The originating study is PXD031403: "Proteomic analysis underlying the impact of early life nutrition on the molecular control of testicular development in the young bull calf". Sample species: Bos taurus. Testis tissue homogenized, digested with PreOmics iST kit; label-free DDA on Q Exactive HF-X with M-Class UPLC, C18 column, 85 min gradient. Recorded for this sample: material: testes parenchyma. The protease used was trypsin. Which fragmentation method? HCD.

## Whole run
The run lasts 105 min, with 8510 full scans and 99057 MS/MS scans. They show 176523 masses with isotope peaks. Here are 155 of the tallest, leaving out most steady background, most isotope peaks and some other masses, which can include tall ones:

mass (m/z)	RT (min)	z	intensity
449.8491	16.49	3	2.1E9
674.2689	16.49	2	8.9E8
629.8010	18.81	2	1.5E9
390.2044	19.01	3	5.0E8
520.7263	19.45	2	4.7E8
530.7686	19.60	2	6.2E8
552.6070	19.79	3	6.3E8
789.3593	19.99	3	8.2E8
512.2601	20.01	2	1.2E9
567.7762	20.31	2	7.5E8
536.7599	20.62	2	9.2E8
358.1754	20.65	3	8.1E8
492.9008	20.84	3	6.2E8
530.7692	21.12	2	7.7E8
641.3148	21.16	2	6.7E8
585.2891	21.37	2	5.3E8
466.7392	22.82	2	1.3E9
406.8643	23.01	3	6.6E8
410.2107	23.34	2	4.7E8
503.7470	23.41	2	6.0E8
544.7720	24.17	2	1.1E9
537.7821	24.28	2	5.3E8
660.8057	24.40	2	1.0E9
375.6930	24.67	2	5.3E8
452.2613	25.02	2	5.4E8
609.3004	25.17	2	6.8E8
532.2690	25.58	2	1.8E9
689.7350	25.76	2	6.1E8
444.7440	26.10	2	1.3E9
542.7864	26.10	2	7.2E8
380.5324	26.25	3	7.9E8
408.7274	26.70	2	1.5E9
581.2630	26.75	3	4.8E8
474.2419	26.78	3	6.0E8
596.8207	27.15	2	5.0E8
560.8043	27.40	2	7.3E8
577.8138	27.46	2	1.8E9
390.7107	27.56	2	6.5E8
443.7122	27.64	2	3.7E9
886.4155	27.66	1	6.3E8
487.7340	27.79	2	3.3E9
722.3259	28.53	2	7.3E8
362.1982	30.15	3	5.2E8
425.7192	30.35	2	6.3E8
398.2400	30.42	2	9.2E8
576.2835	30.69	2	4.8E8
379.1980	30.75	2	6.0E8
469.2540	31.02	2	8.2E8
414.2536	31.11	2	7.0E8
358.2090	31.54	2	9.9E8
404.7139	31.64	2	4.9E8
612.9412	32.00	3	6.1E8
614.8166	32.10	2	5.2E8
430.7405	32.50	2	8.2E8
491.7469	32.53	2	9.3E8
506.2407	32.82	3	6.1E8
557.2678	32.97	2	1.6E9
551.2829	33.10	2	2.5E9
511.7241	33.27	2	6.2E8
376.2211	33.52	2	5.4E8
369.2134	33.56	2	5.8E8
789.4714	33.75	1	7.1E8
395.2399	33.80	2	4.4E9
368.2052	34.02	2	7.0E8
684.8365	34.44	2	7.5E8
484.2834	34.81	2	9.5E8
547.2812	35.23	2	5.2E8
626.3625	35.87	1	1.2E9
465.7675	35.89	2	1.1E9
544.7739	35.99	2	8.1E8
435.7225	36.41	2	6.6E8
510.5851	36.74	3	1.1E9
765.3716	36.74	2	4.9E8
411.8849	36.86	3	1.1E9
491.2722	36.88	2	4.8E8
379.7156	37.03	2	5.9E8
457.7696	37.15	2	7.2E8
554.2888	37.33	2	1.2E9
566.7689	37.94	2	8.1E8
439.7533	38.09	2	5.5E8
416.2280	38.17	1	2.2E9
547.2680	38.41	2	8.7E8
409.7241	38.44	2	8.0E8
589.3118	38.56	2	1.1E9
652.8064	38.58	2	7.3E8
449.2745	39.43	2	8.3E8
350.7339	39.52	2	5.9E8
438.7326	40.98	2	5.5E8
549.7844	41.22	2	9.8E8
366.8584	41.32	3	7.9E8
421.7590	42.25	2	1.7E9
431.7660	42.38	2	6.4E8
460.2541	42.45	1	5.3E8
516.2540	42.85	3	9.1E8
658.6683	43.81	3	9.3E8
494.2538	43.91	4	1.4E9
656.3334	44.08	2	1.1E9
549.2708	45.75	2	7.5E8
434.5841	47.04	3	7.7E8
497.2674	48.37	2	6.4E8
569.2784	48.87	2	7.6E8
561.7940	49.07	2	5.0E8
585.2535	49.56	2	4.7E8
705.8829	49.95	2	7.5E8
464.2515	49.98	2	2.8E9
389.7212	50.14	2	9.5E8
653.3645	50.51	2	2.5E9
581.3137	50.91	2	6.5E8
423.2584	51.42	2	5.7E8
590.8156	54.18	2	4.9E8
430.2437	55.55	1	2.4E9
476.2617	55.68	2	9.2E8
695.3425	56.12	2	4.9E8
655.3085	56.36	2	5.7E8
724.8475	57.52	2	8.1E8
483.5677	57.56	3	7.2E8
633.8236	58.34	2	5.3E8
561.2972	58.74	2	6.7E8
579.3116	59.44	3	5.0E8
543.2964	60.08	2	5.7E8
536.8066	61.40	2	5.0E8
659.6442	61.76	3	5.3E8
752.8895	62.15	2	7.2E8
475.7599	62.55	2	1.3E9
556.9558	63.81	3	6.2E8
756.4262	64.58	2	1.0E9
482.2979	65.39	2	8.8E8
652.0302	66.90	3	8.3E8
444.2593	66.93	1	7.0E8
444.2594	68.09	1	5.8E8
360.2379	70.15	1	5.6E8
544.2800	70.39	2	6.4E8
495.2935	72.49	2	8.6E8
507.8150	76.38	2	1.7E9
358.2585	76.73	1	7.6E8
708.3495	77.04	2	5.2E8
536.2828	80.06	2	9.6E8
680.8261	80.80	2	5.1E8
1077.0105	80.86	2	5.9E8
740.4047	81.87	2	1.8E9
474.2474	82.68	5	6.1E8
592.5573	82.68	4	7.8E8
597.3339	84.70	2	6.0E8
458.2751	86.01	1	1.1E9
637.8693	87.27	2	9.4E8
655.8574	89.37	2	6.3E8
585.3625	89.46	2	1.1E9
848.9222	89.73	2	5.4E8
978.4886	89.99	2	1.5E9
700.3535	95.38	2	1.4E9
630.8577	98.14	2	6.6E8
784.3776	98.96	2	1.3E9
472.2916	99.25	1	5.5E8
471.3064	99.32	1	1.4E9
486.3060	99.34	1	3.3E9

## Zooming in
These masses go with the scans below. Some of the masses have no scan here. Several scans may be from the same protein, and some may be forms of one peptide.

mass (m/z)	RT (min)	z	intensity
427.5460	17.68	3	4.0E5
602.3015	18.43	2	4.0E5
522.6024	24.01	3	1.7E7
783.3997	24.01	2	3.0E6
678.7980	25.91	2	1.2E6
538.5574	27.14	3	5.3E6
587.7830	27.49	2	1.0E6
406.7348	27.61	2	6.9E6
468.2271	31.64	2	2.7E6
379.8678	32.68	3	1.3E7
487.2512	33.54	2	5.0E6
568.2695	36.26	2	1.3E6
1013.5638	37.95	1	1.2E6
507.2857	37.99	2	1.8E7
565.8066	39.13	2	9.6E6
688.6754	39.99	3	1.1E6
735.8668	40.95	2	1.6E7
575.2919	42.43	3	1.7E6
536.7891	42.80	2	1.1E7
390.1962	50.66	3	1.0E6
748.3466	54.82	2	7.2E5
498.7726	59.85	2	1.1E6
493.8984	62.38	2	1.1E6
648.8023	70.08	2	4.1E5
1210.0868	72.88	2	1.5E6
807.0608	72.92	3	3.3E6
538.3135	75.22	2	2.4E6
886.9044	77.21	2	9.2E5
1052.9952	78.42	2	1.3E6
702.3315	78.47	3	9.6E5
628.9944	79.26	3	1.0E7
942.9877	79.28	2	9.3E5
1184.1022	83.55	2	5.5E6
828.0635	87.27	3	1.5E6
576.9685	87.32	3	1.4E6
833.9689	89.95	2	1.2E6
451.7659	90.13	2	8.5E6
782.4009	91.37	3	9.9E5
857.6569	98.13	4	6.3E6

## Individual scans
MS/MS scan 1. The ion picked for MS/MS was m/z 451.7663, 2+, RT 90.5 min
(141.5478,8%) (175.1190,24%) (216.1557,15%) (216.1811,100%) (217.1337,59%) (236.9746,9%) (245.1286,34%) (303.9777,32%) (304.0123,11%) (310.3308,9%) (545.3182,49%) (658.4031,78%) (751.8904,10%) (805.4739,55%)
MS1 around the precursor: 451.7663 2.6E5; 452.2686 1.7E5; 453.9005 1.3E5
Fragment annotation:
y1 +R	175.1190
y4 +WLA	545.3182
y5 +L	658.4031
y6 +F	805.4739
b2 +PF	245.1286
a2	217.1337
Top candidate: PFLWLAR, probability 85%; else another sequence or form, probability 15%
From: GTP-binding nuclear protein Ran (RAN, Q3T054)

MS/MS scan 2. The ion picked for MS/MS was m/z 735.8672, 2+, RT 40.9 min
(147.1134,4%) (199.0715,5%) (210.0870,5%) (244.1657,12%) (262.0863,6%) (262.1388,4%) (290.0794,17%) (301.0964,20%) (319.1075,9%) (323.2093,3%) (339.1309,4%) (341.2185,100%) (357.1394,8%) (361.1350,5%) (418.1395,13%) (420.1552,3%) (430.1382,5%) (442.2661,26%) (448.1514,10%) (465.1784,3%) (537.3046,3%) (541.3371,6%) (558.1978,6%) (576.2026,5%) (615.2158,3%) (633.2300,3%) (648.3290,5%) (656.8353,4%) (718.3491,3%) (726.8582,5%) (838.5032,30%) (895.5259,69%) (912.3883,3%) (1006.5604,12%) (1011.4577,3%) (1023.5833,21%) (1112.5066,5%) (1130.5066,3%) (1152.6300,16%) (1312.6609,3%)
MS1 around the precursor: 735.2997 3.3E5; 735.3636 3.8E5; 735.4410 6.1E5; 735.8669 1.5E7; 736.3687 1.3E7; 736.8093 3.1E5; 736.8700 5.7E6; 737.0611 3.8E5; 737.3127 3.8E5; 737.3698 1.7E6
Fragment annotation:
y1 +K	147.1134
y2 +P	244.1657
y3 +P	341.2185
y4 +T	442.2661
y5 +V	541.3371
y8 +PSI	838.5032
y9 +G	895.5259
y10 +Q	1023.5833
y11 +E	1152.6300
y12 +C[Carbamidomethyl]	1312.6609
y12^2+	656.8353
b3 +GTC[Carbamidomethyl]	319.1075
b4 +E	448.1514
b5 +Q	576.2026
b6 +G	633.2300
b11	1130.5066
y3-H2O	323.2093
y10-NH3	1006.5604
b3-H2O	301.0964
b4-H2O	430.1382
b5-H2O	558.1978
b6-H2O	615.2158
b9-H2O	912.3883
b10-H2O	1011.4577
b11-H2O	1112.5066
a4	420.1552
p-H2O^2+	726.8582
int. TC[Carbamidomethyl]	262.0863
int. C[Carbamidomethyl]E	290.0794
int. C[Carbamidomethyl]EQ	418.1395
Top candidate: GTC[Carbamidomethyl]EQGPSIVTPPK, probability 99%
From: Insulin-like growth factor-binding protein 7 (IGFBP7, F1MPP2)

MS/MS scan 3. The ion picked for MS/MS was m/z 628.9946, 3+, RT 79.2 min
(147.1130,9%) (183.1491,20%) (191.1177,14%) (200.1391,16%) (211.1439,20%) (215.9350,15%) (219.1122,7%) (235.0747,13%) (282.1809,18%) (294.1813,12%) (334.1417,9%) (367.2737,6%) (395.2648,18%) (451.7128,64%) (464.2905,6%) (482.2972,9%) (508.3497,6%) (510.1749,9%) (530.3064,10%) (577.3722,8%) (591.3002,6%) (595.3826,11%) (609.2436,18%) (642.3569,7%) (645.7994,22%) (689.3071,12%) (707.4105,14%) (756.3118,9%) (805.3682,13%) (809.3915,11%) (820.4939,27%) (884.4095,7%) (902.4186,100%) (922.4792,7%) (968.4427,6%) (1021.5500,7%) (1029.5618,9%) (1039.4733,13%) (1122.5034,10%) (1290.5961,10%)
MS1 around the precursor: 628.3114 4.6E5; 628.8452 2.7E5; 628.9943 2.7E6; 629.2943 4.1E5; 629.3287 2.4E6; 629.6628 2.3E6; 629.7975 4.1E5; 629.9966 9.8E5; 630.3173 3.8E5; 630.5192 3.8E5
Fragment annotation:
y1 +K	147.1130
y2 +F	294.1813
y4 +HV	530.3064
y6 +C[Carbamidomethyl]D	805.3682
y7 +P	902.4186
y7^2+	451.7128
y9 +GY	1122.5034
y11 +PA	1290.5961
y11^2+	645.7994
y16^3+	591.3002
b2 +LP	211.1439
b4 +LA	395.2648
b5 +I	508.3497
b6 +S	595.3826
b9 +PAG	820.4939
y7-H2O	884.4095
b6-H2O	577.3722
a2	183.1491
int. PLA	282.1809
int. PLAIS	482.2972
int. PC[Carbamidomethyl]DH	510.1749
int. PC[Carbamidomethyl]DHV	609.2436
int. PC[Carbamidomethyl]DHVF	756.3118
Top candidate: LPLAISPAGYPC[Carbamidomethyl]DHVFK, probability 98%
From: Tubulin tyrosine ligase like 12 (TTLL12, Q08E58)
Probable co-eluting peptide: SM[Oxidation]VLGYWDIR (2+, m/z 628.31): b2 235.0747, b3 334.1417, y6 809.3915, y7 922.4792, y8 1021.5500

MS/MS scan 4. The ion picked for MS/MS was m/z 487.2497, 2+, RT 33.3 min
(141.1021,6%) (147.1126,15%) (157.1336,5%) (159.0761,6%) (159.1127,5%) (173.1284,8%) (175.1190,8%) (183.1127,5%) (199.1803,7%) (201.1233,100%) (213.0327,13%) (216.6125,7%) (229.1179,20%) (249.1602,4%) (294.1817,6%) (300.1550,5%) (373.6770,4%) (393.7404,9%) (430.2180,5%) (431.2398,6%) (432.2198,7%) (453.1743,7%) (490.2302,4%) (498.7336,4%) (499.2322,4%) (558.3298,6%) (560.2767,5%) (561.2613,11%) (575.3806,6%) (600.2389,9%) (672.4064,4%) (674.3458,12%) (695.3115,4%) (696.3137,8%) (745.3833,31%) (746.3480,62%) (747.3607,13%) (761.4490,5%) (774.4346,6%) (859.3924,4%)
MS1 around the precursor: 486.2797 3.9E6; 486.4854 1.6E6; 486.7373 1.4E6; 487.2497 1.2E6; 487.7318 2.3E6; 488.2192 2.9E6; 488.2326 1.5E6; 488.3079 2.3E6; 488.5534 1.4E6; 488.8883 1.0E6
Fragment annotation:
y1 +R	175.1190
y3 +QE	432.2198
y4 +E	561.2613
y5 +L	674.3458
y6 +A	745.3833
b2 +DI	229.1179
b3 +A	300.1550
a2	201.1233
Top candidate: DIALEQER, probability 99%
From: Protein-tyrosine kinase 2-beta (PTK2B, A6QR59)

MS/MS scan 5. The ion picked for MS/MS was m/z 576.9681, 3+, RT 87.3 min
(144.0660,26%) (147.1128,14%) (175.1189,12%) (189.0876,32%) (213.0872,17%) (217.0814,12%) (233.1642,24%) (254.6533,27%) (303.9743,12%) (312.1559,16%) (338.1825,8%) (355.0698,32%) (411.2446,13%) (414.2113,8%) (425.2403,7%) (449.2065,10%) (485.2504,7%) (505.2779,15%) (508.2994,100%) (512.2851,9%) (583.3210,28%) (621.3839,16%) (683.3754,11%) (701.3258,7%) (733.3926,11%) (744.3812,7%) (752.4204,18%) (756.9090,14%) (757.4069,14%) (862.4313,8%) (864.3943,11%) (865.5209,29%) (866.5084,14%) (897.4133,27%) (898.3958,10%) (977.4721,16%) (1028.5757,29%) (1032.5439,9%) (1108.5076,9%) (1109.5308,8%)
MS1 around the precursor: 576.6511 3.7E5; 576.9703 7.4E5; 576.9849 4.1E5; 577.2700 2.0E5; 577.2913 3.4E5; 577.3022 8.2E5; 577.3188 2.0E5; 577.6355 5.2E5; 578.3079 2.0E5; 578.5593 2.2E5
Fragment annotation:
y1 +R	175.1189
y3 +HV	411.2446
y4 +P	508.2994
y4^2+	254.6533
y5 +L	621.3839
y6 +M	752.4204
y7 +L	865.5209
y8 +Y	1028.5757
y9^2+ +H	583.3210
y11^2+ +SI	683.3754
y12^2+ +F	756.9090
b2 +DT	217.0814
b6	701.3258
b7 +Y	864.3943
b8 +L	977.4721
b9 +M	1108.5076
a2	189.0876
int. SIH	338.1825
int. IHY	414.2113
int. FSIH	485.2504
y12^2+ isotope	757.4069
Top candidate: DTFSIHYLMLPHVR, probability 99%
From: Isoleucine--tRNA ligase, cytoplasmic (IARS1, A0AAA9TK25)

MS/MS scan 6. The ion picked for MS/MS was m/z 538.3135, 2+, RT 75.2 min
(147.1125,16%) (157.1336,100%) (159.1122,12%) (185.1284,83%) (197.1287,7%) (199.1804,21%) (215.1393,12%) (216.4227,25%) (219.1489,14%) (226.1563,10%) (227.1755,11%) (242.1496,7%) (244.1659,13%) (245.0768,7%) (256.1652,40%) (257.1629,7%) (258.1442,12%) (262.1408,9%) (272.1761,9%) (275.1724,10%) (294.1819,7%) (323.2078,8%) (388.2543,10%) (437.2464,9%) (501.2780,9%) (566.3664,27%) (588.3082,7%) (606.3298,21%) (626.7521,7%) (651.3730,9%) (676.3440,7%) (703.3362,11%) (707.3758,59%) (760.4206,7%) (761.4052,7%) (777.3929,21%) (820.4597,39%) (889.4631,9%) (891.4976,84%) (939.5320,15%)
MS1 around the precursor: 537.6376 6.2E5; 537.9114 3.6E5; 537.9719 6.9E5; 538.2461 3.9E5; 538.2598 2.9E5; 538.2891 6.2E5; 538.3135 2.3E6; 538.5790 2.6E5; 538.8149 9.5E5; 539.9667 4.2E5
Fragment annotation:
y1 +K	147.1125
y2 +Q	275.1724
y3 +L	388.2543
y5 +SM	606.3298
y6 +T	707.3758
y7 +L	820.4597
y8 +A	891.4976
b2 +AL	185.1284
b3 +A	256.1652
y2-H2O	257.1629
y2-NH3	258.1442
y8-H2O^2+	437.2464
a2	157.1336
int. LT-H2O	197.1287
int. LT	215.1393
int. LQ	242.1496
Top candidate: ALALTSMLQK, probability 99%
From: RNASET2 protein (RNASET2, Q0III8)

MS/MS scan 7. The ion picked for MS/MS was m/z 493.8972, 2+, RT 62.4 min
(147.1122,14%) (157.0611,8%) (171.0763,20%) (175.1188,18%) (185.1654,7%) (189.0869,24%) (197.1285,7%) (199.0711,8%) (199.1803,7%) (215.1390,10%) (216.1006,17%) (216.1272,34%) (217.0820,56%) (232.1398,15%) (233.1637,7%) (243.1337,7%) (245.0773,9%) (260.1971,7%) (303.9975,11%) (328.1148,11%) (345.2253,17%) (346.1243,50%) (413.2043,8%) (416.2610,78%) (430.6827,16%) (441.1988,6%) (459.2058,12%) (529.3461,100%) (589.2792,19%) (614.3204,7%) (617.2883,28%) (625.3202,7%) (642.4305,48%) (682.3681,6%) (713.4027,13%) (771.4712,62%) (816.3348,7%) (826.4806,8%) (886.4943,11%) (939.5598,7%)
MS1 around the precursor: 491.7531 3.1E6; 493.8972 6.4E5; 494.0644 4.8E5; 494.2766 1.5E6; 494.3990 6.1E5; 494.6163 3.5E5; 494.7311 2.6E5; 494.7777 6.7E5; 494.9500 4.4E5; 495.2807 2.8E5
Fragment annotation: none
Top candidate: unassigned

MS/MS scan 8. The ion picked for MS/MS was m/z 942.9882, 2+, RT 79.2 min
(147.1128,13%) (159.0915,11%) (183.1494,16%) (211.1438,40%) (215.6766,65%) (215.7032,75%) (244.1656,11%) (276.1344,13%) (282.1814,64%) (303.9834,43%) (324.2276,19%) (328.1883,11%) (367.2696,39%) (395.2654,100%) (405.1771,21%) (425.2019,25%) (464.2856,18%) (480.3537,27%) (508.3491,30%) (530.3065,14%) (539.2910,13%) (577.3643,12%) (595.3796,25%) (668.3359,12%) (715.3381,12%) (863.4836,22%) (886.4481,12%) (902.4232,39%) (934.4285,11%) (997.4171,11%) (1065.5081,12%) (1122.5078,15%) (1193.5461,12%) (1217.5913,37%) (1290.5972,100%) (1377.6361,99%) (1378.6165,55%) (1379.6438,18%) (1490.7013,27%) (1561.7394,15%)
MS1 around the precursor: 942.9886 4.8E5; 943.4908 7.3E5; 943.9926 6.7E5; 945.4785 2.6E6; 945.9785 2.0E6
The same neutral mass as scan 3, at another charge and at about the same time. Recurring here: scan 3's b4, b5, b6, y1, y4, y7, y9 and y11.
Fragment annotation:
y1 +K	147.1128
y4 +HVF	530.3065
y7 +PC[Carbamidomethyl]D	902.4232
y9 +GY	1122.5078
y10 +A	1193.5461
y11 +P	1290.5972
y12 +S	1377.6361
y13 +I	1490.7013
y14 +A	1561.7394
y16^2+ +PL	886.4481
b2 +LP	211.1438
b3 +L	324.2276
b4 +A	395.2654
b5 +I	508.3491
b6 +S	595.3796
b6-H2O	577.3643
a2	183.1494
a4	367.2696
a5	480.3537
int. PLA	282.1814
Top candidate: LPLAISPAGYPC[Carbamidomethyl]DHVFK, probability 99%
From: Tubulin tyrosine ligase like 12 (TTLL12, Q08E58)

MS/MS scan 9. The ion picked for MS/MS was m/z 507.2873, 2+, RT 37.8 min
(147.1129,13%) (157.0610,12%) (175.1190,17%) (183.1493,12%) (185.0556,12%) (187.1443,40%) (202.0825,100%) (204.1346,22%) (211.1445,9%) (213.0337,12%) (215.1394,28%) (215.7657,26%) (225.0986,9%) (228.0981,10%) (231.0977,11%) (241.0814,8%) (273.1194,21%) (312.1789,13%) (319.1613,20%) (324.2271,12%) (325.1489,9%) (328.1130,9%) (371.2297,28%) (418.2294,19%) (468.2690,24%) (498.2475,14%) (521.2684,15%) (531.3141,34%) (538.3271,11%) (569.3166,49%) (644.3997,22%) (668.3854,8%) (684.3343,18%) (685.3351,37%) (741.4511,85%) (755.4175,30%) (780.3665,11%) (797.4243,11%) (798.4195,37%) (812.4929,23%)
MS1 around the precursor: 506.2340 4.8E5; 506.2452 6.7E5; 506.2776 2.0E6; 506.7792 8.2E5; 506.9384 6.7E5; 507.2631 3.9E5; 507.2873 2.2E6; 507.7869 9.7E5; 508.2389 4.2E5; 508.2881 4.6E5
Fragment annotation:
y1 +K	147.1129
y2 +G	204.1346
y3 +D	319.1613
y4 +V	418.2294
y5 +L	531.3141
y6 +I	644.3997
y7 +P	741.4511
y7^2+	371.2297
y8 +A	812.4929
b2 +SN	202.0825
b3 +A	273.1194
b2-NH3	185.0556
int. PI-CO	183.1493
int. PI	211.1445
int. PIL	324.2271
int. PILVD	538.3271
Top candidate: SNAPILVDGK, probability 99%
From: Glucose-6-phosphate isomerase (GPI, Q3ZBD7)

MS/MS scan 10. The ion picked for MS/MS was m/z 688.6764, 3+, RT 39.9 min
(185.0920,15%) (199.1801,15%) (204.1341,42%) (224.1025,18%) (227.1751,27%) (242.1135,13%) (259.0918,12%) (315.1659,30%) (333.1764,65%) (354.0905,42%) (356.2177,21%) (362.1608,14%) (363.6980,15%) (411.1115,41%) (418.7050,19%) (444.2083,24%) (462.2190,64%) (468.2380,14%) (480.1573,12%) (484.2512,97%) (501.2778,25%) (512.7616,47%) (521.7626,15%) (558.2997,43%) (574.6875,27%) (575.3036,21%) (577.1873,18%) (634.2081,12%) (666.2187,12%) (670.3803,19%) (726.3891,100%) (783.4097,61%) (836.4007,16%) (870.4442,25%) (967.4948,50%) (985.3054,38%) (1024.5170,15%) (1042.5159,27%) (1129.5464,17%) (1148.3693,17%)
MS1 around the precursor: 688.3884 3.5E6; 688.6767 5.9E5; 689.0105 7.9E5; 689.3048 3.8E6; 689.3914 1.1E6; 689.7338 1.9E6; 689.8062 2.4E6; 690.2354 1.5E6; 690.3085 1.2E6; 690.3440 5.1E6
Fragment annotation:
y10	1042.5159
y10^2+	521.7626
y11 +S	1129.5464
b7^2+	362.1608
b8 +L	836.4007
b8^2+	418.7050
b9^2+ +V	468.2380
y10-H2O^2+	512.7616
Top candidate: HRDGGEALVSPDGTVTEAPR, probability 60%; else another sequence or form, probability 40%
From: Adenosylhomocysteinase 3 (AHCYL2, A6QLP2), if the peptide is right

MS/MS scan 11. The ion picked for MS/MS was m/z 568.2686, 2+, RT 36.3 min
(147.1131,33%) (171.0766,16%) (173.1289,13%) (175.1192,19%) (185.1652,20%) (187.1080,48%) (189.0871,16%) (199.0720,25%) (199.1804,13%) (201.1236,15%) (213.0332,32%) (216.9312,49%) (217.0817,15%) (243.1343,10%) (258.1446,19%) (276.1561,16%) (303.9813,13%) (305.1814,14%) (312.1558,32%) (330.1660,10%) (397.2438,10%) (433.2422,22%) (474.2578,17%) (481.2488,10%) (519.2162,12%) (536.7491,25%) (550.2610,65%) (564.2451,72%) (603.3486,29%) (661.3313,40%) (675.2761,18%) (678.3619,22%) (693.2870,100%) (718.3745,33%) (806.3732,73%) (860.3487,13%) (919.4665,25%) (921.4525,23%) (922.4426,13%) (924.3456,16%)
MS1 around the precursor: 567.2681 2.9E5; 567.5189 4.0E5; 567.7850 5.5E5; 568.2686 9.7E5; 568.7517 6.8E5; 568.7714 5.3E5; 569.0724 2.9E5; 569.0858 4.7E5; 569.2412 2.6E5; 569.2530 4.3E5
Fragment annotation:
y1 +K	147.1131
y2 +E	276.1561
y5 +GC[Carbamidomethyl]A	564.2451
y6 +E	693.2870
y7 +L	806.3732
b2 +ES	217.0817
b3 +L	330.1660
y2-H2O	258.1446
y6-H2O	675.2761
b2-H2O	199.0720
b3-H2O	312.1558
a2	189.0871
int. SL-CO	173.1289
int. SL	201.1236
int. LE	243.1343
Top candidate: ESLLEGC[Carbamidomethyl]AEK, probability 99%
From: Tetratricopeptide repeat domain 33 (TTC33, A0ABI0P5Q1)
Probable co-eluting peptide: ESSLDGLGATGK (2+, m/z 567.78): y3 305.1814, y5 433.2422, y7 603.3486, y8 718.3745

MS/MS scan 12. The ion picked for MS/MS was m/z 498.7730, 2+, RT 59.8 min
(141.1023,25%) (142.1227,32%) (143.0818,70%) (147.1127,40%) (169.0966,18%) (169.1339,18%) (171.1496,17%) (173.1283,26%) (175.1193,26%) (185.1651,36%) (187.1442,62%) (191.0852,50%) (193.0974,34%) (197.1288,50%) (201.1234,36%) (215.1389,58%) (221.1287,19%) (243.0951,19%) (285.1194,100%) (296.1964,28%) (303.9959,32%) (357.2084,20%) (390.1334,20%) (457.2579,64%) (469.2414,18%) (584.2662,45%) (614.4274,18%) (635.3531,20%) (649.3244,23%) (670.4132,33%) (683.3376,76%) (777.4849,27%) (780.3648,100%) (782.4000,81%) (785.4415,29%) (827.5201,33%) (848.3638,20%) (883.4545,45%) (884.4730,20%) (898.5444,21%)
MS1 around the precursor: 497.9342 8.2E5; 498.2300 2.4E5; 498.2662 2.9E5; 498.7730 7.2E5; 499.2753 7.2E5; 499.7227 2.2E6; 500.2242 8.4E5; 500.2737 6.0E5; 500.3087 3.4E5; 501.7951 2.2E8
Fragment annotation:
y2 +HE	285.1194
y4 +AL	469.2414
y5 +D	584.2662
y6 +V	683.3376
y7 +V	782.4000
y8 +T	883.4545
b2 +IT	215.1389
b2-H2O	197.1288
b3-H2O	296.1964
a2	187.1442
Top candidate: ITVVDALHE, probability 99%
From: Insulin-like growth factor-binding protein 7 (IGFBP7, F1MPP2)

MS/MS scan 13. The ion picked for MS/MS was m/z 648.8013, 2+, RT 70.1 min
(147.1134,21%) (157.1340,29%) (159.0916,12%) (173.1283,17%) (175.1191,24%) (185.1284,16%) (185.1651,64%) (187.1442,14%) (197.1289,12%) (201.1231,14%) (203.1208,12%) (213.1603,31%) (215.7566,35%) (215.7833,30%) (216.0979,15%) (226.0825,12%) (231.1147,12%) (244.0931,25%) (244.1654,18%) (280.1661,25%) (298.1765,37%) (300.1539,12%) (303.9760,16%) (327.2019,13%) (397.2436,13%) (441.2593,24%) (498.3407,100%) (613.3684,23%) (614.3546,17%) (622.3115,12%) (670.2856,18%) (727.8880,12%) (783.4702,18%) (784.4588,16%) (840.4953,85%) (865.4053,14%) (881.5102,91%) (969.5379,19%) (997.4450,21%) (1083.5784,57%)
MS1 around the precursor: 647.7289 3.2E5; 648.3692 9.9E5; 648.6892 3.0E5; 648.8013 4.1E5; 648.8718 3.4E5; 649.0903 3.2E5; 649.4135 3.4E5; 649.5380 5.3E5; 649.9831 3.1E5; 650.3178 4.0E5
Fragment annotation:
y1 +K	147.1134
y5	670.2856
y8 +PMV	997.4450
b2 +AL	185.1284
b3 +D	300.1539
a2	157.1340
Top candidate: ALDPMVYMNDK, probability 90%
From: Protein-tyrosine kinase 2-beta (PTK2B, A6QR59)
Probable co-eluting peptide: IVNEGGIDPLLR (2+, m/z 648.37): y1 175.1191, b2 213.1603, b3 327.2019, y4 498.3407, y5 613.3684, y7 783.4702, y8 840.4953, y9 969.5379, y10 1083.5784

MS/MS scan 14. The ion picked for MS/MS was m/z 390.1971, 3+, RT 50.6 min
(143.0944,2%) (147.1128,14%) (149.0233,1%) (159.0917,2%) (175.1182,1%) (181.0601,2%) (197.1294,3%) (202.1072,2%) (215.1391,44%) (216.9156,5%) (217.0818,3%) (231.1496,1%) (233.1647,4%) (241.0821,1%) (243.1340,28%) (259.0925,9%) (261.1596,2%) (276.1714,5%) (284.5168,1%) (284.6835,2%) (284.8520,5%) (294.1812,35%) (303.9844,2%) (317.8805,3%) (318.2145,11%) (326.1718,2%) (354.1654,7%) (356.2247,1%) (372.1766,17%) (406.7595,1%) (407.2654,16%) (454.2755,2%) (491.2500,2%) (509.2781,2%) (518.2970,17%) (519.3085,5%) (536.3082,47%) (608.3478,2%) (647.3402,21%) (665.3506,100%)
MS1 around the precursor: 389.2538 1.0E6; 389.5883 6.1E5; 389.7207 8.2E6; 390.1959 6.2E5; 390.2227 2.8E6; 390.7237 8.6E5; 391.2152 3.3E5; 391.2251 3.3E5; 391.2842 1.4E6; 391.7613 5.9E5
Fragment annotation:
y1 +K	147.1128
y4 +HAV	454.2755
a2	217.0818
imm(W)	159.0917
Top candidate: DEGNWLHAVK, probability 60%; else another sequence or form, probability 40%
From: Tetratricopeptide repeat domain 33 (TTC33, A0ABI0P5Q1), if the peptide is right

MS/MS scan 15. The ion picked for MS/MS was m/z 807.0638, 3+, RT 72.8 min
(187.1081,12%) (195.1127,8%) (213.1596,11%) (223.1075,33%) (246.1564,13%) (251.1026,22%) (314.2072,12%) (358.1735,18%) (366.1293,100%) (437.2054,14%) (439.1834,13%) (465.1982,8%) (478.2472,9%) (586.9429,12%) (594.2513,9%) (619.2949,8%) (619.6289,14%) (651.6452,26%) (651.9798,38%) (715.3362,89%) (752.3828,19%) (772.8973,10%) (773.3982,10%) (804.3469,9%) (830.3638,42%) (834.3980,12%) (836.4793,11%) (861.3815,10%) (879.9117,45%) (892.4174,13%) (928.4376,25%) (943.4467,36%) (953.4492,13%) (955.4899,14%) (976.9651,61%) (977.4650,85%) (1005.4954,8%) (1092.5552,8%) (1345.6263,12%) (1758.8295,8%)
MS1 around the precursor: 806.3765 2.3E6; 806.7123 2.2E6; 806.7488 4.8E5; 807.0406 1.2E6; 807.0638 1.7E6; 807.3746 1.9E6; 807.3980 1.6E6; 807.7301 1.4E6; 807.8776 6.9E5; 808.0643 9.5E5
Fragment annotation:
y2 +AR	246.1564
y6	715.3362
y6^2+	358.1735
y7 +D	830.3638
y8 +L	943.4467
y16^2+	834.3980
b2 +VL	213.1596
b3 +T	314.2072
b7	752.3828
b14-H2O	1345.6263
int. PDPE	439.1834
Top candidate: VLTPDPEPGPGSESILDPEQDAR, probability 90%
From: Tubulin tyrosine ligase like 12 (TTLL12, Q08E58)

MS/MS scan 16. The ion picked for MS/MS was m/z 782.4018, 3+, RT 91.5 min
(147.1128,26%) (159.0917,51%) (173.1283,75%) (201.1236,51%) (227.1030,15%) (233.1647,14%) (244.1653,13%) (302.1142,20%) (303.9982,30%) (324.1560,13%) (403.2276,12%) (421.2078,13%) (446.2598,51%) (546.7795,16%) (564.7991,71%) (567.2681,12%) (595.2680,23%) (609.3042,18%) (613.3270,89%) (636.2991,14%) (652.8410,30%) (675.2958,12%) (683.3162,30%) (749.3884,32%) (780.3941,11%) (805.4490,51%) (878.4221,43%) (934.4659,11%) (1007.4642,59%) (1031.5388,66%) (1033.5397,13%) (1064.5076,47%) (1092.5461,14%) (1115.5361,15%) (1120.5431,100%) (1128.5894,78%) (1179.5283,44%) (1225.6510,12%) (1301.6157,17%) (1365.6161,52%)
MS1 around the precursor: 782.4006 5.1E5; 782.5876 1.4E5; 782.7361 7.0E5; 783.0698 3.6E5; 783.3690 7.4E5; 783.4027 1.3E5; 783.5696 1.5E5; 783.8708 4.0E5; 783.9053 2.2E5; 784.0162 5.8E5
Fragment annotation:
y1 +K	147.1128
y4 +PTT	446.2598
y7 +PYV	805.4490
y7^2+	403.2276
y9 +PE	1031.5388
y10 +P	1128.5894
y10^2+	564.7991
y11 +P	1225.6510
y11^2+	613.3270
b4	595.2680
b8	1007.4642
b9 +L	1120.5431
b10^2+ +P	609.3042
a4	567.2681
a9	1092.5461
int. IS-CO	173.1283
int. IS	201.1236
int. PE	227.1030
int. PPE	324.1560
int. PPPE	421.2078
Top candidate: FYFHPISDLPPPEPYVPTTK, probability 90%
From: WAS/WASL-interacting protein family member 1 (WIPF1, Q08DX4)

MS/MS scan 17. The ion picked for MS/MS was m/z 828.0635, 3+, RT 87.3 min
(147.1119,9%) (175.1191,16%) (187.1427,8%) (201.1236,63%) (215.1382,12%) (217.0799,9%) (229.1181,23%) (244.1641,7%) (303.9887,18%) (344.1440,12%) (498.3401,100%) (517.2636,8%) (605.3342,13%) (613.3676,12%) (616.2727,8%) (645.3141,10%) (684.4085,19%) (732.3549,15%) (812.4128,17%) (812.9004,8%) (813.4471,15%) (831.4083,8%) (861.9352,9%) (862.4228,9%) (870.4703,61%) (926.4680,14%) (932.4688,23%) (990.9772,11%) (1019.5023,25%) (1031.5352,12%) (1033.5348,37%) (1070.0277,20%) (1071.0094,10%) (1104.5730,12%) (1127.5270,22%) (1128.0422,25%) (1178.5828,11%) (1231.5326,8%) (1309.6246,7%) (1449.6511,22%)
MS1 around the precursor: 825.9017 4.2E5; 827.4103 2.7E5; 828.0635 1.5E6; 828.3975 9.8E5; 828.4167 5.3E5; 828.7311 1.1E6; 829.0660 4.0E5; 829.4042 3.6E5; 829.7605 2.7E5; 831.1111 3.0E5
Fragment annotation:
y1 +R	175.1191
y4 +PLI	498.3401
y5 +D	613.3676
y6 +A	684.4085
y7 +E	813.4471
y8 +G	870.4703
y9 +Y	1033.5348
y9^2+	517.2636
y10 +A	1104.5730
y14^2+	812.4128
y15^2+ +V	861.9352
y16^2+ +E	926.4680
y17^2+ +E	990.9772
y18^2+ +G	1019.5023
y19^2+ +T	1070.0277
y20^2+ +D	1127.5270
b2 +DL	229.1181
b3 +D	344.1440
b11	1231.5326
b11^2+	616.2727
b13 +FA	1449.6511
a2	201.1236
int. DT	217.0799
Top candidate: DLDTGEEVTRDFAYGEADPLIR, probability 99%
From: Tubulin tyrosine ligase like 12 (TTLL12, Q08E58)

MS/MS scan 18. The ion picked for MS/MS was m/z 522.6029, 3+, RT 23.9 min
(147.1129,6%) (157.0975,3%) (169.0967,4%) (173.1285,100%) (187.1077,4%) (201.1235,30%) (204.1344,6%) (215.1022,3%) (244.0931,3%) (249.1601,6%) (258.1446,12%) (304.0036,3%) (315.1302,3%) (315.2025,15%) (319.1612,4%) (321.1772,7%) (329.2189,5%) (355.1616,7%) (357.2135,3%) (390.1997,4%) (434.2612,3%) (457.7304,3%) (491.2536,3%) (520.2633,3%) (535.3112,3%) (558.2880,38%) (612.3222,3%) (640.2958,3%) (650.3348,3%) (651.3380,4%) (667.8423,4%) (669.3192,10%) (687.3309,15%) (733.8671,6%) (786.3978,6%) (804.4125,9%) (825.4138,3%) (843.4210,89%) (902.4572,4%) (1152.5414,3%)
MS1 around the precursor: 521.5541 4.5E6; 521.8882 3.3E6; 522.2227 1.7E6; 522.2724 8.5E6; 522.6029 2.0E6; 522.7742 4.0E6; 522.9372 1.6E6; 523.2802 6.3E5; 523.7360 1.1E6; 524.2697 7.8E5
Fragment annotation:
y1 +K	147.1129
y3 +PA	315.2025
y9	902.4572
y10^2+ +H	520.2633
y12^2+ +AL	612.3222
y14^2+ +DQ	733.8671
b2 +VD	215.1022
y2-NH3	201.1235
y13-NH3^2+	667.8423
a2	187.1077
Top candidate: VDQALHTQTAADPAK, probability 99%
From: Thimet oligopeptidase (THOP1, Q1JPJ8)

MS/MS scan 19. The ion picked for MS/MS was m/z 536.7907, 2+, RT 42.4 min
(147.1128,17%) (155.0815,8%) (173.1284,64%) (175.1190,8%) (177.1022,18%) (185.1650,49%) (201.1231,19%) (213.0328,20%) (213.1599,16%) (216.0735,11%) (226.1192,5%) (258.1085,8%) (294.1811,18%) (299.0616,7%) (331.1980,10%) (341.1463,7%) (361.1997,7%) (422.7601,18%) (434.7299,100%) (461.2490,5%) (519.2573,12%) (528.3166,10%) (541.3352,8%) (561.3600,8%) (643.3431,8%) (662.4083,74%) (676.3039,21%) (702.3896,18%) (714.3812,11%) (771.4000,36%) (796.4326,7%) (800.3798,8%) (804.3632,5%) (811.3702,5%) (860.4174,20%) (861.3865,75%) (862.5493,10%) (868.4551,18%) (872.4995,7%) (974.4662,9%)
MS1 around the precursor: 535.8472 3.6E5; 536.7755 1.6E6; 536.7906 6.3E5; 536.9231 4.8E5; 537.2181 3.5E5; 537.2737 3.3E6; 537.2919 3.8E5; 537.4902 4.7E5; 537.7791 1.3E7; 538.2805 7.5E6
Fragment annotation:
y1 +R	175.1190
y4 +SQA	461.2490
y7 +GAL	702.3896
y9 +GL	872.4995
b3 +AEG	258.1085
Top candidate: AEGLGALSQAR, probability 80%; else another sequence or form, probability 20%
From: Cdc42 effector protein 1 (CDC42EP1, Q17QW1), if the peptide is right

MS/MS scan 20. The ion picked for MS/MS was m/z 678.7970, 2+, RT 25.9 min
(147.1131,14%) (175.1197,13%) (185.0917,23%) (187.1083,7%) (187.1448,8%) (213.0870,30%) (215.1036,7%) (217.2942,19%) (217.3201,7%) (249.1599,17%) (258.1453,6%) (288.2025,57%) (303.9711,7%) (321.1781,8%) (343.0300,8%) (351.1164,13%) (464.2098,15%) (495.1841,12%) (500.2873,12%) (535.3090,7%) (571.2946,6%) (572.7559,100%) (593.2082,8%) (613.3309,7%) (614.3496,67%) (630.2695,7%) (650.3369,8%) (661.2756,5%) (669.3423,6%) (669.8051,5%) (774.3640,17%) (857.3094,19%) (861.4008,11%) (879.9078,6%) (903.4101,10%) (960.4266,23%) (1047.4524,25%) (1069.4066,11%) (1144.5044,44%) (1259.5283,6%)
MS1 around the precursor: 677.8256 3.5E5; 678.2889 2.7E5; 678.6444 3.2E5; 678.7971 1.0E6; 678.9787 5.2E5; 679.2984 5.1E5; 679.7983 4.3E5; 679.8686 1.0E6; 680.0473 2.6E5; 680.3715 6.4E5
Fragment annotation:
y1 +R	175.1197
y2 +L	288.2025
y4 +PD	500.2873
y6 +C[Carbamidomethyl]N	774.3640
y7 +E	903.4101
y8 +G	960.4266
y9 +S	1047.4524
y10 +P	1144.5044
y10^2+	572.7559
y11 +D	1259.5283
y11^2+	630.2695
b2 +PD	213.0870
b8	857.3094
a2	185.0917
Top candidate: PDPSGEC[Carbamidomethyl]NPDLR, probability 99%
From: Histone-binding protein RBBP4 (RBBP4, Q3MHL3) (or a close relative)

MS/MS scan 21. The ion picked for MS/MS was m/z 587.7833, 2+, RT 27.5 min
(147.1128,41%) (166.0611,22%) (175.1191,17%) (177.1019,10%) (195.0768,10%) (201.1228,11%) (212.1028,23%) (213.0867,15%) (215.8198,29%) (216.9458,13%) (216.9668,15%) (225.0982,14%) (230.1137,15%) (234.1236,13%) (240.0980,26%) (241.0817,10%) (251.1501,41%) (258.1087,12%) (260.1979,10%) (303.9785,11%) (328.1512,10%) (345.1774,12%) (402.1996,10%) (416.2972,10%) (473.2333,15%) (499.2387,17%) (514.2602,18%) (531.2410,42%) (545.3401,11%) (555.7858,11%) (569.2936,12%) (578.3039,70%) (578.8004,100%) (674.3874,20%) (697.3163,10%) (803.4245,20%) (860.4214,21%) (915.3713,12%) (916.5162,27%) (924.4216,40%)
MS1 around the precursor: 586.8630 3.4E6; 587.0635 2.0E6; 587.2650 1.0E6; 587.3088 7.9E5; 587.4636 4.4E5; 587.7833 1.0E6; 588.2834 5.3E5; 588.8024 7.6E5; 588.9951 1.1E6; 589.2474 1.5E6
Fragment annotation:
y1 +K	147.1128
y2 +L	260.1979
y7	924.4216
y8^2+ +H	531.2410
b2 +IH	251.1501
b7	915.3713
y7-CH4SO	860.4214
y8-CH4SO^2+	499.2387
p-CH4SO^2+	555.7858
Top candidate: IHMQEM[Oxidation]ELK, probability 55%; else IHM[Oxidation]QEMELK, probability 45%
Too few site-determining ions to place the modification firmly.
From: RALBP1 associated Eps domain containing 1 (REPS1, F6Q4T4)

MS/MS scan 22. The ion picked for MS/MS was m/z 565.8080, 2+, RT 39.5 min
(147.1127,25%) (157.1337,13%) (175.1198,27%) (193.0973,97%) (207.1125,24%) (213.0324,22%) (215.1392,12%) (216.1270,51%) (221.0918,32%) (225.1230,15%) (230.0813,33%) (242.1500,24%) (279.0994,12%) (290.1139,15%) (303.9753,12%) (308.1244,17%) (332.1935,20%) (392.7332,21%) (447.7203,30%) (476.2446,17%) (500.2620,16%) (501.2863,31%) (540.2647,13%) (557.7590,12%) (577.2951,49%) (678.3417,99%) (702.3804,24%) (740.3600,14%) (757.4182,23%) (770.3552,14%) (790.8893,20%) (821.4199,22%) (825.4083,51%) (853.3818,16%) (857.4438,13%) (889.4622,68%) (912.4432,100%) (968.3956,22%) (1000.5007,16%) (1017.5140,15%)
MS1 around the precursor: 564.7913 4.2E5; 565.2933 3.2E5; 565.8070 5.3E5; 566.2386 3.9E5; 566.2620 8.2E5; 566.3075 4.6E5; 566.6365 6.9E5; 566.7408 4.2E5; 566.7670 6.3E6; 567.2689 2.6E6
Fragment annotation:
y1 +K	147.1127
y3 +NA	332.1935
y8	889.4622
y9 +Q	1017.5140
b2 +IQ	242.1500
y9-NH3	1000.5007
y9-H2O^2+	500.2620
b2-NH3	225.1230
Top candidate: IQDESLINAK, probability 90%
From: Ankyrin repeat domain 44 (ANKRD44, A0A3Q1MRA4)
Probable co-eluting peptide: GYSFTTTAER (2+, m/z 566.77): y1 175.1198, b2 221.0918, b3 308.1244, y4 476.2446, y5 577.2951, y6 678.3417, y7 825.4083, y8 912.4432

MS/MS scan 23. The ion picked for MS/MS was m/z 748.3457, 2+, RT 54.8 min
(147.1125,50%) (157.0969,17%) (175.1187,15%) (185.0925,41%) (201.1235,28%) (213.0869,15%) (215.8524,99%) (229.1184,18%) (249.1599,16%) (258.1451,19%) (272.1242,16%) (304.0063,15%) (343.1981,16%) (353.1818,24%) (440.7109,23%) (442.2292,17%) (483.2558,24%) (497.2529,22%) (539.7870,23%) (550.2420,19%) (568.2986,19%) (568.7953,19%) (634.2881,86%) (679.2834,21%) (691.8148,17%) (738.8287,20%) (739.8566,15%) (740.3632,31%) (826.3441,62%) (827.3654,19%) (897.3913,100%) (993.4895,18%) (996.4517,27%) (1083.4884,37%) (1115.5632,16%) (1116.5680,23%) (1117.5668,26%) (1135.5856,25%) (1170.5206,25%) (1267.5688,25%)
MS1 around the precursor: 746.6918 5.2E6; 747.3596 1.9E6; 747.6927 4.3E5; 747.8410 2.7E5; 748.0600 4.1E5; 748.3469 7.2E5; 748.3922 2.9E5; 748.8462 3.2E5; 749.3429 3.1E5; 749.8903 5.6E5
Fragment annotation:
y1 +R	175.1187
y4 +C[Carbamidomethyl]SQ	550.2420
y5 +E	679.2834
y6 +F	826.3441
y7 +A	897.3913
y8 +V	996.4517
y9 +S	1083.4884
y10 +S	1170.5206
y11 +P	1267.5688
y11^2+	634.2881
b2 +DI	229.1184
a2	201.1235
int. PS-CO	157.0969
int. PS	185.0925
int. SVA	258.1451
int. PSS	272.1242
int. PSSVA	442.2292
Top candidate: DIPSSVAFEC[Carbamidomethyl]SQR, probability 99%
From: Nik related kinase (A0A3Q1LI24)

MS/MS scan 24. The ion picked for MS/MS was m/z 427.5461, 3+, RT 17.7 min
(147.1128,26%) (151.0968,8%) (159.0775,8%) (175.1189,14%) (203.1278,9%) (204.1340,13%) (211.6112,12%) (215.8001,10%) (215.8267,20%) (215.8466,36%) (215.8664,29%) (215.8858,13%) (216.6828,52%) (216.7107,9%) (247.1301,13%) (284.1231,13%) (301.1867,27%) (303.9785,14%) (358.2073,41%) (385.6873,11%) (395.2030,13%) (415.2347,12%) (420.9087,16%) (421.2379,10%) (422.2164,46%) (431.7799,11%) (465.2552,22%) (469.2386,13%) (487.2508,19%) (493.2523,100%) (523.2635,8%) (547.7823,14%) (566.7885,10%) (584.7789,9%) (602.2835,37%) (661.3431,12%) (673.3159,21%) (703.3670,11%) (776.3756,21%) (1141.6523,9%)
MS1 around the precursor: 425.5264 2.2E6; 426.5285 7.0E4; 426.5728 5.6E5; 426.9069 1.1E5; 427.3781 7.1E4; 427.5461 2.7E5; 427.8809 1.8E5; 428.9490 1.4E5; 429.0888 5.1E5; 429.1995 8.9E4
Fragment annotation:
y1 +K	147.1128
y2 +G	204.1340
y3 +P	301.1867
y3^2+	151.0968
y4 +G	358.2073
y5 +E	487.2508
y6 +D	602.2835
y7 +A	673.3159
y8^2+ +P	385.6873
y11^2+ +PRA	547.7823
b3 +EGP	284.1231
y5-H2O	469.2386
b4-H2O	422.2164
b4-H2O^2+	211.6112
b5-H2O	493.2523
b5-H2O^2+	247.1301
b7-H2O	661.3431
a2	159.0775
Top candidate: EGPRAPADEGPGK, probability 99%
From: Cdc42 effector protein 1 (CDC42EP1, Q17QW1)

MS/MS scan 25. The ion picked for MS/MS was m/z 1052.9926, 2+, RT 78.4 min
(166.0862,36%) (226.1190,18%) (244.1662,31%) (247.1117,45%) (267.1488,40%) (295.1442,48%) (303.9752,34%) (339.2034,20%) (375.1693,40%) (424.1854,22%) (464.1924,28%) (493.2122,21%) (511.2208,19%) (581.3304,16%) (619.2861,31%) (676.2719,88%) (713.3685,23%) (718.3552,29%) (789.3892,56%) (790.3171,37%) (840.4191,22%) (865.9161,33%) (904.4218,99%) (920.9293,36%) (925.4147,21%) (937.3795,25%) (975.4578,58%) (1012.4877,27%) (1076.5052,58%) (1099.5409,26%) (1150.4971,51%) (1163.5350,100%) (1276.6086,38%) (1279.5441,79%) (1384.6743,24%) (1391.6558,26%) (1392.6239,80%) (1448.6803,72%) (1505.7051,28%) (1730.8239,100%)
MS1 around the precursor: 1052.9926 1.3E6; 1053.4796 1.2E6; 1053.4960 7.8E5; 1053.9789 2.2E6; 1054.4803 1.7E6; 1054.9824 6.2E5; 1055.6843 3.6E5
Fragment annotation:
y3 +C[Carbamidomethyl]ER	464.1924
y5 +PD	676.2719
y6 +N	790.3171
y7 +F	937.3795
y9 +VN	1150.4971
y10 +E	1279.5441
y11 +L	1392.6239
y12 +I	1505.7051
y14 +PQ	1730.8239
y14^2+	865.9161
b2 +VM[Oxidation]	247.1117
b3 +Q	375.1693
b6 +PQI	713.3685
y15-H2O^2+	920.9293
int. QP	226.1190
int. PQI	339.2034
int. PQILE	581.3304
Top candidate: VM[Oxidation]QPQILEVNFNPDC[Carbamidomethyl]ER, probability 99%
From: Tubulin tyrosine ligase like 12 (TTLL12, Q08E58)

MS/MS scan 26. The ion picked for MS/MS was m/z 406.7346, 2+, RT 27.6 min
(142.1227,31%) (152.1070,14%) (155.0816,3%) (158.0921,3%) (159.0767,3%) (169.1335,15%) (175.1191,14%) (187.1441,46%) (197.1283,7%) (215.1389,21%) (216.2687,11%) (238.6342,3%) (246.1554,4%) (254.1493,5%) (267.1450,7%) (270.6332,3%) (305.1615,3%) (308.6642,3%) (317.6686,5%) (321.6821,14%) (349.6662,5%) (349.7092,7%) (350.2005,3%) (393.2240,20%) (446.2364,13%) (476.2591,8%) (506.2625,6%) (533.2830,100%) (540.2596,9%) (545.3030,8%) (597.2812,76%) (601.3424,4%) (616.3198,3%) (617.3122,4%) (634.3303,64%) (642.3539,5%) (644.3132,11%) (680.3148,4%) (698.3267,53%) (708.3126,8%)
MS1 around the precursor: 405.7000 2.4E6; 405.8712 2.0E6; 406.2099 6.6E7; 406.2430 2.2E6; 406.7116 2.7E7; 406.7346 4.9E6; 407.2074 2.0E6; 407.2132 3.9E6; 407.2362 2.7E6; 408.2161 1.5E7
Fragment annotation:
y1 +R	175.1191
y2 +A	246.1554
y4 +AE	446.2364
y5 +V	545.3030
y6 +P	642.3539
y6^2+	321.6821
y1-NH3	158.0921
Top candidate: LGPVAEAR, probability 90%
From: Cdc42 effector protein 1 (CDC42EP1, Q17QW1)

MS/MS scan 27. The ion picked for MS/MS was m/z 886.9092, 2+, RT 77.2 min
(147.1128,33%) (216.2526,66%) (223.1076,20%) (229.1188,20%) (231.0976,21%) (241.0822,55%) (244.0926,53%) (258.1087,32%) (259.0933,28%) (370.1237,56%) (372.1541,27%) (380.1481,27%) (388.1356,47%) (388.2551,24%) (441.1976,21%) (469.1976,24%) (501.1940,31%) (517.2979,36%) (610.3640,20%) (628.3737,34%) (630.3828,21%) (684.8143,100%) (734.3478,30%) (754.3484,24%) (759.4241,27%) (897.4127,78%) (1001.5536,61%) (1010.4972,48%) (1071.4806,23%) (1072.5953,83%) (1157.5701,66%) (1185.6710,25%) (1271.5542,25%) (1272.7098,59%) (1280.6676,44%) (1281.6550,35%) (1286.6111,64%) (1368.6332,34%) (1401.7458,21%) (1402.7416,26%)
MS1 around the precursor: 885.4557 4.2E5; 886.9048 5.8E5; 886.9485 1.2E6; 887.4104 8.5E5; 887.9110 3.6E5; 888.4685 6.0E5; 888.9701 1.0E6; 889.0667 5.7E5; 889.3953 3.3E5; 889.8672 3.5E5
Fragment annotation:
y1 +K	147.1128
y6	734.3478
y7 +Y	897.4127
y8 +L	1010.4972
y9 +F	1157.5701
y10 +E	1286.6111
b2 +EE	259.0933
b3 +E	388.1356
b2-H2O	241.0822
b3-H2O	370.1237
b4-H2O	469.1976
a2	231.0976
Top candidate: EEEVEFLYNENMVK, probability 99%
From: Isoleucine--tRNA ligase, cytoplasmic (IARS1, A0AAA9TK25)

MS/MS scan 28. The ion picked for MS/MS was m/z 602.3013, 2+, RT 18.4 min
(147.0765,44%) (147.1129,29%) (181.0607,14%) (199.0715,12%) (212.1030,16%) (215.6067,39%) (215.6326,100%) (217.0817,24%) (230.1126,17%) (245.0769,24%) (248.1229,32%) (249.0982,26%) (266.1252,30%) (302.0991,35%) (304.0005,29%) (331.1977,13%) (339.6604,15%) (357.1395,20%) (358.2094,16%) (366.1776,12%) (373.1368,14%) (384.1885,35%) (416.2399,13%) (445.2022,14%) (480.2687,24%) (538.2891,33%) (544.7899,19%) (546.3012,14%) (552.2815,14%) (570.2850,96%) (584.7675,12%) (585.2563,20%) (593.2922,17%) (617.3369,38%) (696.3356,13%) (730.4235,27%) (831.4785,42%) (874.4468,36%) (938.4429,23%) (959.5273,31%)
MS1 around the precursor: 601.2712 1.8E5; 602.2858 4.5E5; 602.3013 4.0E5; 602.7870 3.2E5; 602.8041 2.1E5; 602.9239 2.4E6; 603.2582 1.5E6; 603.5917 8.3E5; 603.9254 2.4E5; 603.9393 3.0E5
Fragment annotation:
y4	546.3012
y5 +A	617.3369
y6 +L	730.4235
y7 +T	831.4785
y7^2+	416.2399
y9 +GA	959.5273
y9^2+	480.2687
y10^2+ +E	544.7899
b2 +DE	245.0769
b3 +G	302.0991
b4 +A	373.1368
a2	217.0817
int. GAT-H2O	212.1030
int. GAT	230.1126
Top candidate: DEGATLAENKR, probability 99%
From: Tetratricopeptide repeat domain 33 (TTC33, A0ABI0P5Q1)

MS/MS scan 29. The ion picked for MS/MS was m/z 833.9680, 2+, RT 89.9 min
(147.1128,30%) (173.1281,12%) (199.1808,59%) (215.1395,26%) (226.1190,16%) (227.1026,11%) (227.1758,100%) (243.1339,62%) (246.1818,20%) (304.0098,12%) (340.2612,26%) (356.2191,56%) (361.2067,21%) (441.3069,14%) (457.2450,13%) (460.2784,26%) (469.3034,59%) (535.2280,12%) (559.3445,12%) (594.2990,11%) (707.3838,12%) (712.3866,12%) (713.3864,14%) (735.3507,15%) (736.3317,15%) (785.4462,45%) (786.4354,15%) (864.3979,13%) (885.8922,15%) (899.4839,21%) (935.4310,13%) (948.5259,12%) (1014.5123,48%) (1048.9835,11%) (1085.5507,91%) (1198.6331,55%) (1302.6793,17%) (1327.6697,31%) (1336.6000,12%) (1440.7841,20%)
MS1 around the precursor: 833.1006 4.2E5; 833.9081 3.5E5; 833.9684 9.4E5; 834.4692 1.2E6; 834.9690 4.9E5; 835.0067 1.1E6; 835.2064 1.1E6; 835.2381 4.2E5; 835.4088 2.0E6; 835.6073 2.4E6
Fragment annotation:
y1 +K	147.1128
y2 +V	246.1818
y3 +D	361.2067
y4 +V	460.2784
y5 +V	559.3445
y7 +PE	785.4462
y8 +N	899.4839
y9 +D	1014.5123
y10 +A	1085.5507
y11 +I	1198.6331
y12 +E	1327.6697
b2 +LL	227.1758
b3 +L	340.2612
b4 +E	469.3034
a2	199.1808
a4	441.3069
int. LE-CO	215.1395
int. PE	227.1026
int. LE	243.1339
int. LLE	356.2191
Top candidate: LLLEIADNPEVVDVK, probability 99%
From: Ankyrin repeat domain 44 (ANKRD44, A0A3Q1MRA4)

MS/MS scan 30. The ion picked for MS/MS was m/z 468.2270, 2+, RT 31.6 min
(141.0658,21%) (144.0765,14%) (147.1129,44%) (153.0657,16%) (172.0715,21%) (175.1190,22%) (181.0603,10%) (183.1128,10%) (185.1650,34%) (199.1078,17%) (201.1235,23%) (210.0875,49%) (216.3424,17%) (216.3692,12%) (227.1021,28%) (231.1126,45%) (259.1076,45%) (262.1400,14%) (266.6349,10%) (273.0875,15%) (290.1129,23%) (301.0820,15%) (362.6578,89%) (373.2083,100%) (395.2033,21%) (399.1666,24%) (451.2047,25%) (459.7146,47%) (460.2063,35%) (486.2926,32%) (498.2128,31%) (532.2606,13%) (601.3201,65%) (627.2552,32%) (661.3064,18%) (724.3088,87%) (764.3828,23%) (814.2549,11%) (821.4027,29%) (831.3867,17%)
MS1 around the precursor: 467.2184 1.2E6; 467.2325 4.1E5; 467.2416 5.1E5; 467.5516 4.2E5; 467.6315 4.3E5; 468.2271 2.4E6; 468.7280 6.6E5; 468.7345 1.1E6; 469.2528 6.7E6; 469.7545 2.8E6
Fragment annotation:
y1 +K	147.1129
y3 +PE	373.2083
y4 +L	486.2926
y5 +D	601.3201
y6 +Y	764.3828
y7 +G	821.4027
b2 +NG	172.0715
a2	144.0765
p-NH3^2+	459.7146
Top candidate: NGYDLPEK, probability 99%
From: RALBP1 associated Eps domain containing 1 (REPS1, F6Q4T4)

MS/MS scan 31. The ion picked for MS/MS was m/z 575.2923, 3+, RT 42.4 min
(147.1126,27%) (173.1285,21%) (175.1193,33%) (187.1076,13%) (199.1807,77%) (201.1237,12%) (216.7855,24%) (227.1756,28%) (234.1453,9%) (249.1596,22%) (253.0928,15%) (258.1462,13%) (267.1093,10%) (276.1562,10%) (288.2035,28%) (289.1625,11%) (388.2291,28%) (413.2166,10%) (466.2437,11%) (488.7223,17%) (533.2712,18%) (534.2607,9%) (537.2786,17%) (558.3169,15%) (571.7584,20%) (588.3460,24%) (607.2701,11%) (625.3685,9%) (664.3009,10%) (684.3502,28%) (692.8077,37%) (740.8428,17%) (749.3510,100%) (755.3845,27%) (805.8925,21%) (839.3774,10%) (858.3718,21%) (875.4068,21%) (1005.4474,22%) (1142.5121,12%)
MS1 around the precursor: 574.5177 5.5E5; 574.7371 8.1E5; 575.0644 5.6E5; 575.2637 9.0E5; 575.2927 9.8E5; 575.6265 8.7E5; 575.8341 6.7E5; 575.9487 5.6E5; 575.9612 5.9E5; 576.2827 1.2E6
Fragment annotation:
y1 +R	175.1193
y8	1005.4474
y9 +H	1142.5121
y9^2+	571.7584
y10^2+ +A	607.2701
y11^2+ +N	664.3009
y12^2+ +G	692.8077
y13^2+ +L	749.3510
y14^2+ +I	805.8925
b2 +II	227.1756
y13-NH3^2+	740.8428
a2	199.1807
int. HE	267.1093
Top candidate: IILGNAHENSEELER, probability 99%
From: Ankyrin repeat domain 44 (ANKRD44, A0A3Q1MRA4)

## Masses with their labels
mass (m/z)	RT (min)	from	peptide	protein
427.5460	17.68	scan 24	EGPRAPADEGPGK	CDC42EP1
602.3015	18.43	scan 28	DEGATLAENKR	TTC33
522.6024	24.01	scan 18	VDQALHTQTAADPAK	THOP1
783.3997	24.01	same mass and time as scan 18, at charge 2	VDQALHTQTAADPAK	THOP1
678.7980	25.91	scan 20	PDPSGEC[Carbamidomethyl]NPDLR	RBBP4 (or a close relative)
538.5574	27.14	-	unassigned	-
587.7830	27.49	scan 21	IHMQEM[Oxidation]ELK (site uncertain)	REPS1
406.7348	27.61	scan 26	LGPVAEAR	CDC42EP1
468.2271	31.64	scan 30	NGYDLPEK	REPS1
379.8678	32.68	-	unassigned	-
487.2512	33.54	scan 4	DIALEQER	PTK2B
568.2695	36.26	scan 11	ESLLEGC[Carbamidomethyl]AEK	TTC33
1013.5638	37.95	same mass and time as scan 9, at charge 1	SNAPILVDGK	GPI
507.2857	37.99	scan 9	SNAPILVDGK	GPI
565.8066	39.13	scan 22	IQDESLINAK	ANKRD44
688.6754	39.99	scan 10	HRDGGEALVSPDGTVTEAPR (uncertain)	AHCYL2, if the peptide is right
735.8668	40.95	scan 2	GTC[Carbamidomethyl]EQGPSIVTPPK	IGFBP7
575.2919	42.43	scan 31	IILGNAHENSEELER	ANKRD44
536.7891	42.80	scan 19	AEGLGALSQAR (uncertain)	CDC42EP1, if the peptide is right
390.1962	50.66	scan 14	DEGNWLHAVK (uncertain)	TTC33, if the peptide is right
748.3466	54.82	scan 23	DIPSSVAFEC[Carbamidomethyl]SQR	Nik related kinase (A0A3Q1LI24)
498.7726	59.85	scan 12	ITVVDALHE	IGFBP7
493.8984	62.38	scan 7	unassigned	-
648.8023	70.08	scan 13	ALDPMVYMNDK	PTK2B
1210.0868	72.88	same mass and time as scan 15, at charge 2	VLTPDPEPGPGSESILDPEQDAR	TTLL12
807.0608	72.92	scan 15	VLTPDPEPGPGSESILDPEQDAR	TTLL12
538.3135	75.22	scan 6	ALALTSMLQK	RNASET2
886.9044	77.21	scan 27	EEEVEFLYNENMVK	IARS1
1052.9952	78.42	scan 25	VM[Oxidation]QPQILEVNFNPDC[Carbamidomethyl]ER	TTLL12
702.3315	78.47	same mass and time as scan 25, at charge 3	VM[Oxidation]QPQILEVNFNPDC[Carbamidomethyl]ER	TTLL12
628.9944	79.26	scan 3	LPLAISPAGYPC[Carbamidomethyl]DHVFK	TTLL12
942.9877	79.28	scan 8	LPLAISPAGYPC[Carbamidomethyl]DHVFK	TTLL12
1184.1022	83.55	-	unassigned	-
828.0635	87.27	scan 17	DLDTGEEVTRDFAYGEADPLIR	TTLL12
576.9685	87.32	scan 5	DTFSIHYLMLPHVR	IARS1
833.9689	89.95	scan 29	LLLEIADNPEVVDVK	ANKRD44
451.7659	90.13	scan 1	PFLWLAR	RAN
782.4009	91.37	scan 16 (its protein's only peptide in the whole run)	FYFHPISDLPPPEPYVPTTK	WIPF1 (rests on one peptide)
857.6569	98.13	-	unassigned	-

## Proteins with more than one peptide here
- Scans 2 and 12: 2 peptides of Insulin-like growth factor-binding protein 7 (IGFBP7, F1MPP2). These scans cover residues 154-167 and 263-271 of its 282 residues.
- Scans 3, 8, 15, 17 and 25: 4 peptides of Tubulin tyrosine ligase like 12 (TTLL12, Q08E58). These scans cover residues 13-35, 242-263, 301-317 and 609-625 of its 655 residues.
- Scans 4 and 13: 2 peptides of Protein-tyrosine kinase 2-beta (PTK2B, A6QR59). These scans cover residues 688-695 and 828-838 of its 1009 residues.
- Scans 5 and 27: 2 peptides of Isoleucine--tRNA ligase, cytoplasmic (IARS1, A0AAA9TK25). These scans cover residues 689-702 and 813-826 of its 1278 residues.
- Scans 11 and 28: 2 peptides of Tetratricopeptide repeat domain 33 (TTC33, A0ABI0P5Q1). These scans cover residues 49-58 and 64-74 of its 262 residues. Scan 14 may belong here too.
- Scans 21 and 30: 2 peptides of RALBP1 associated Eps domain containing 1 (REPS1, F6Q4T4). These scans cover residues 355-362 and 463-471 of its 795 residues.
- Scans 22, 29 and 31: 3 peptides of Ankyrin repeat domain 44 (ANKRD44, A0A3Q1MRA4). These scans cover residues 512-526, 676-690 and 953-962 of its 1080 residues.
- Scans 24 and 26: 2 peptides of Cdc42 effector protein 1 (CDC42EP1, Q17QW1). These scans cover residues 261-268 and 274-286 of its 361 residues. Scan 19 may belong here too.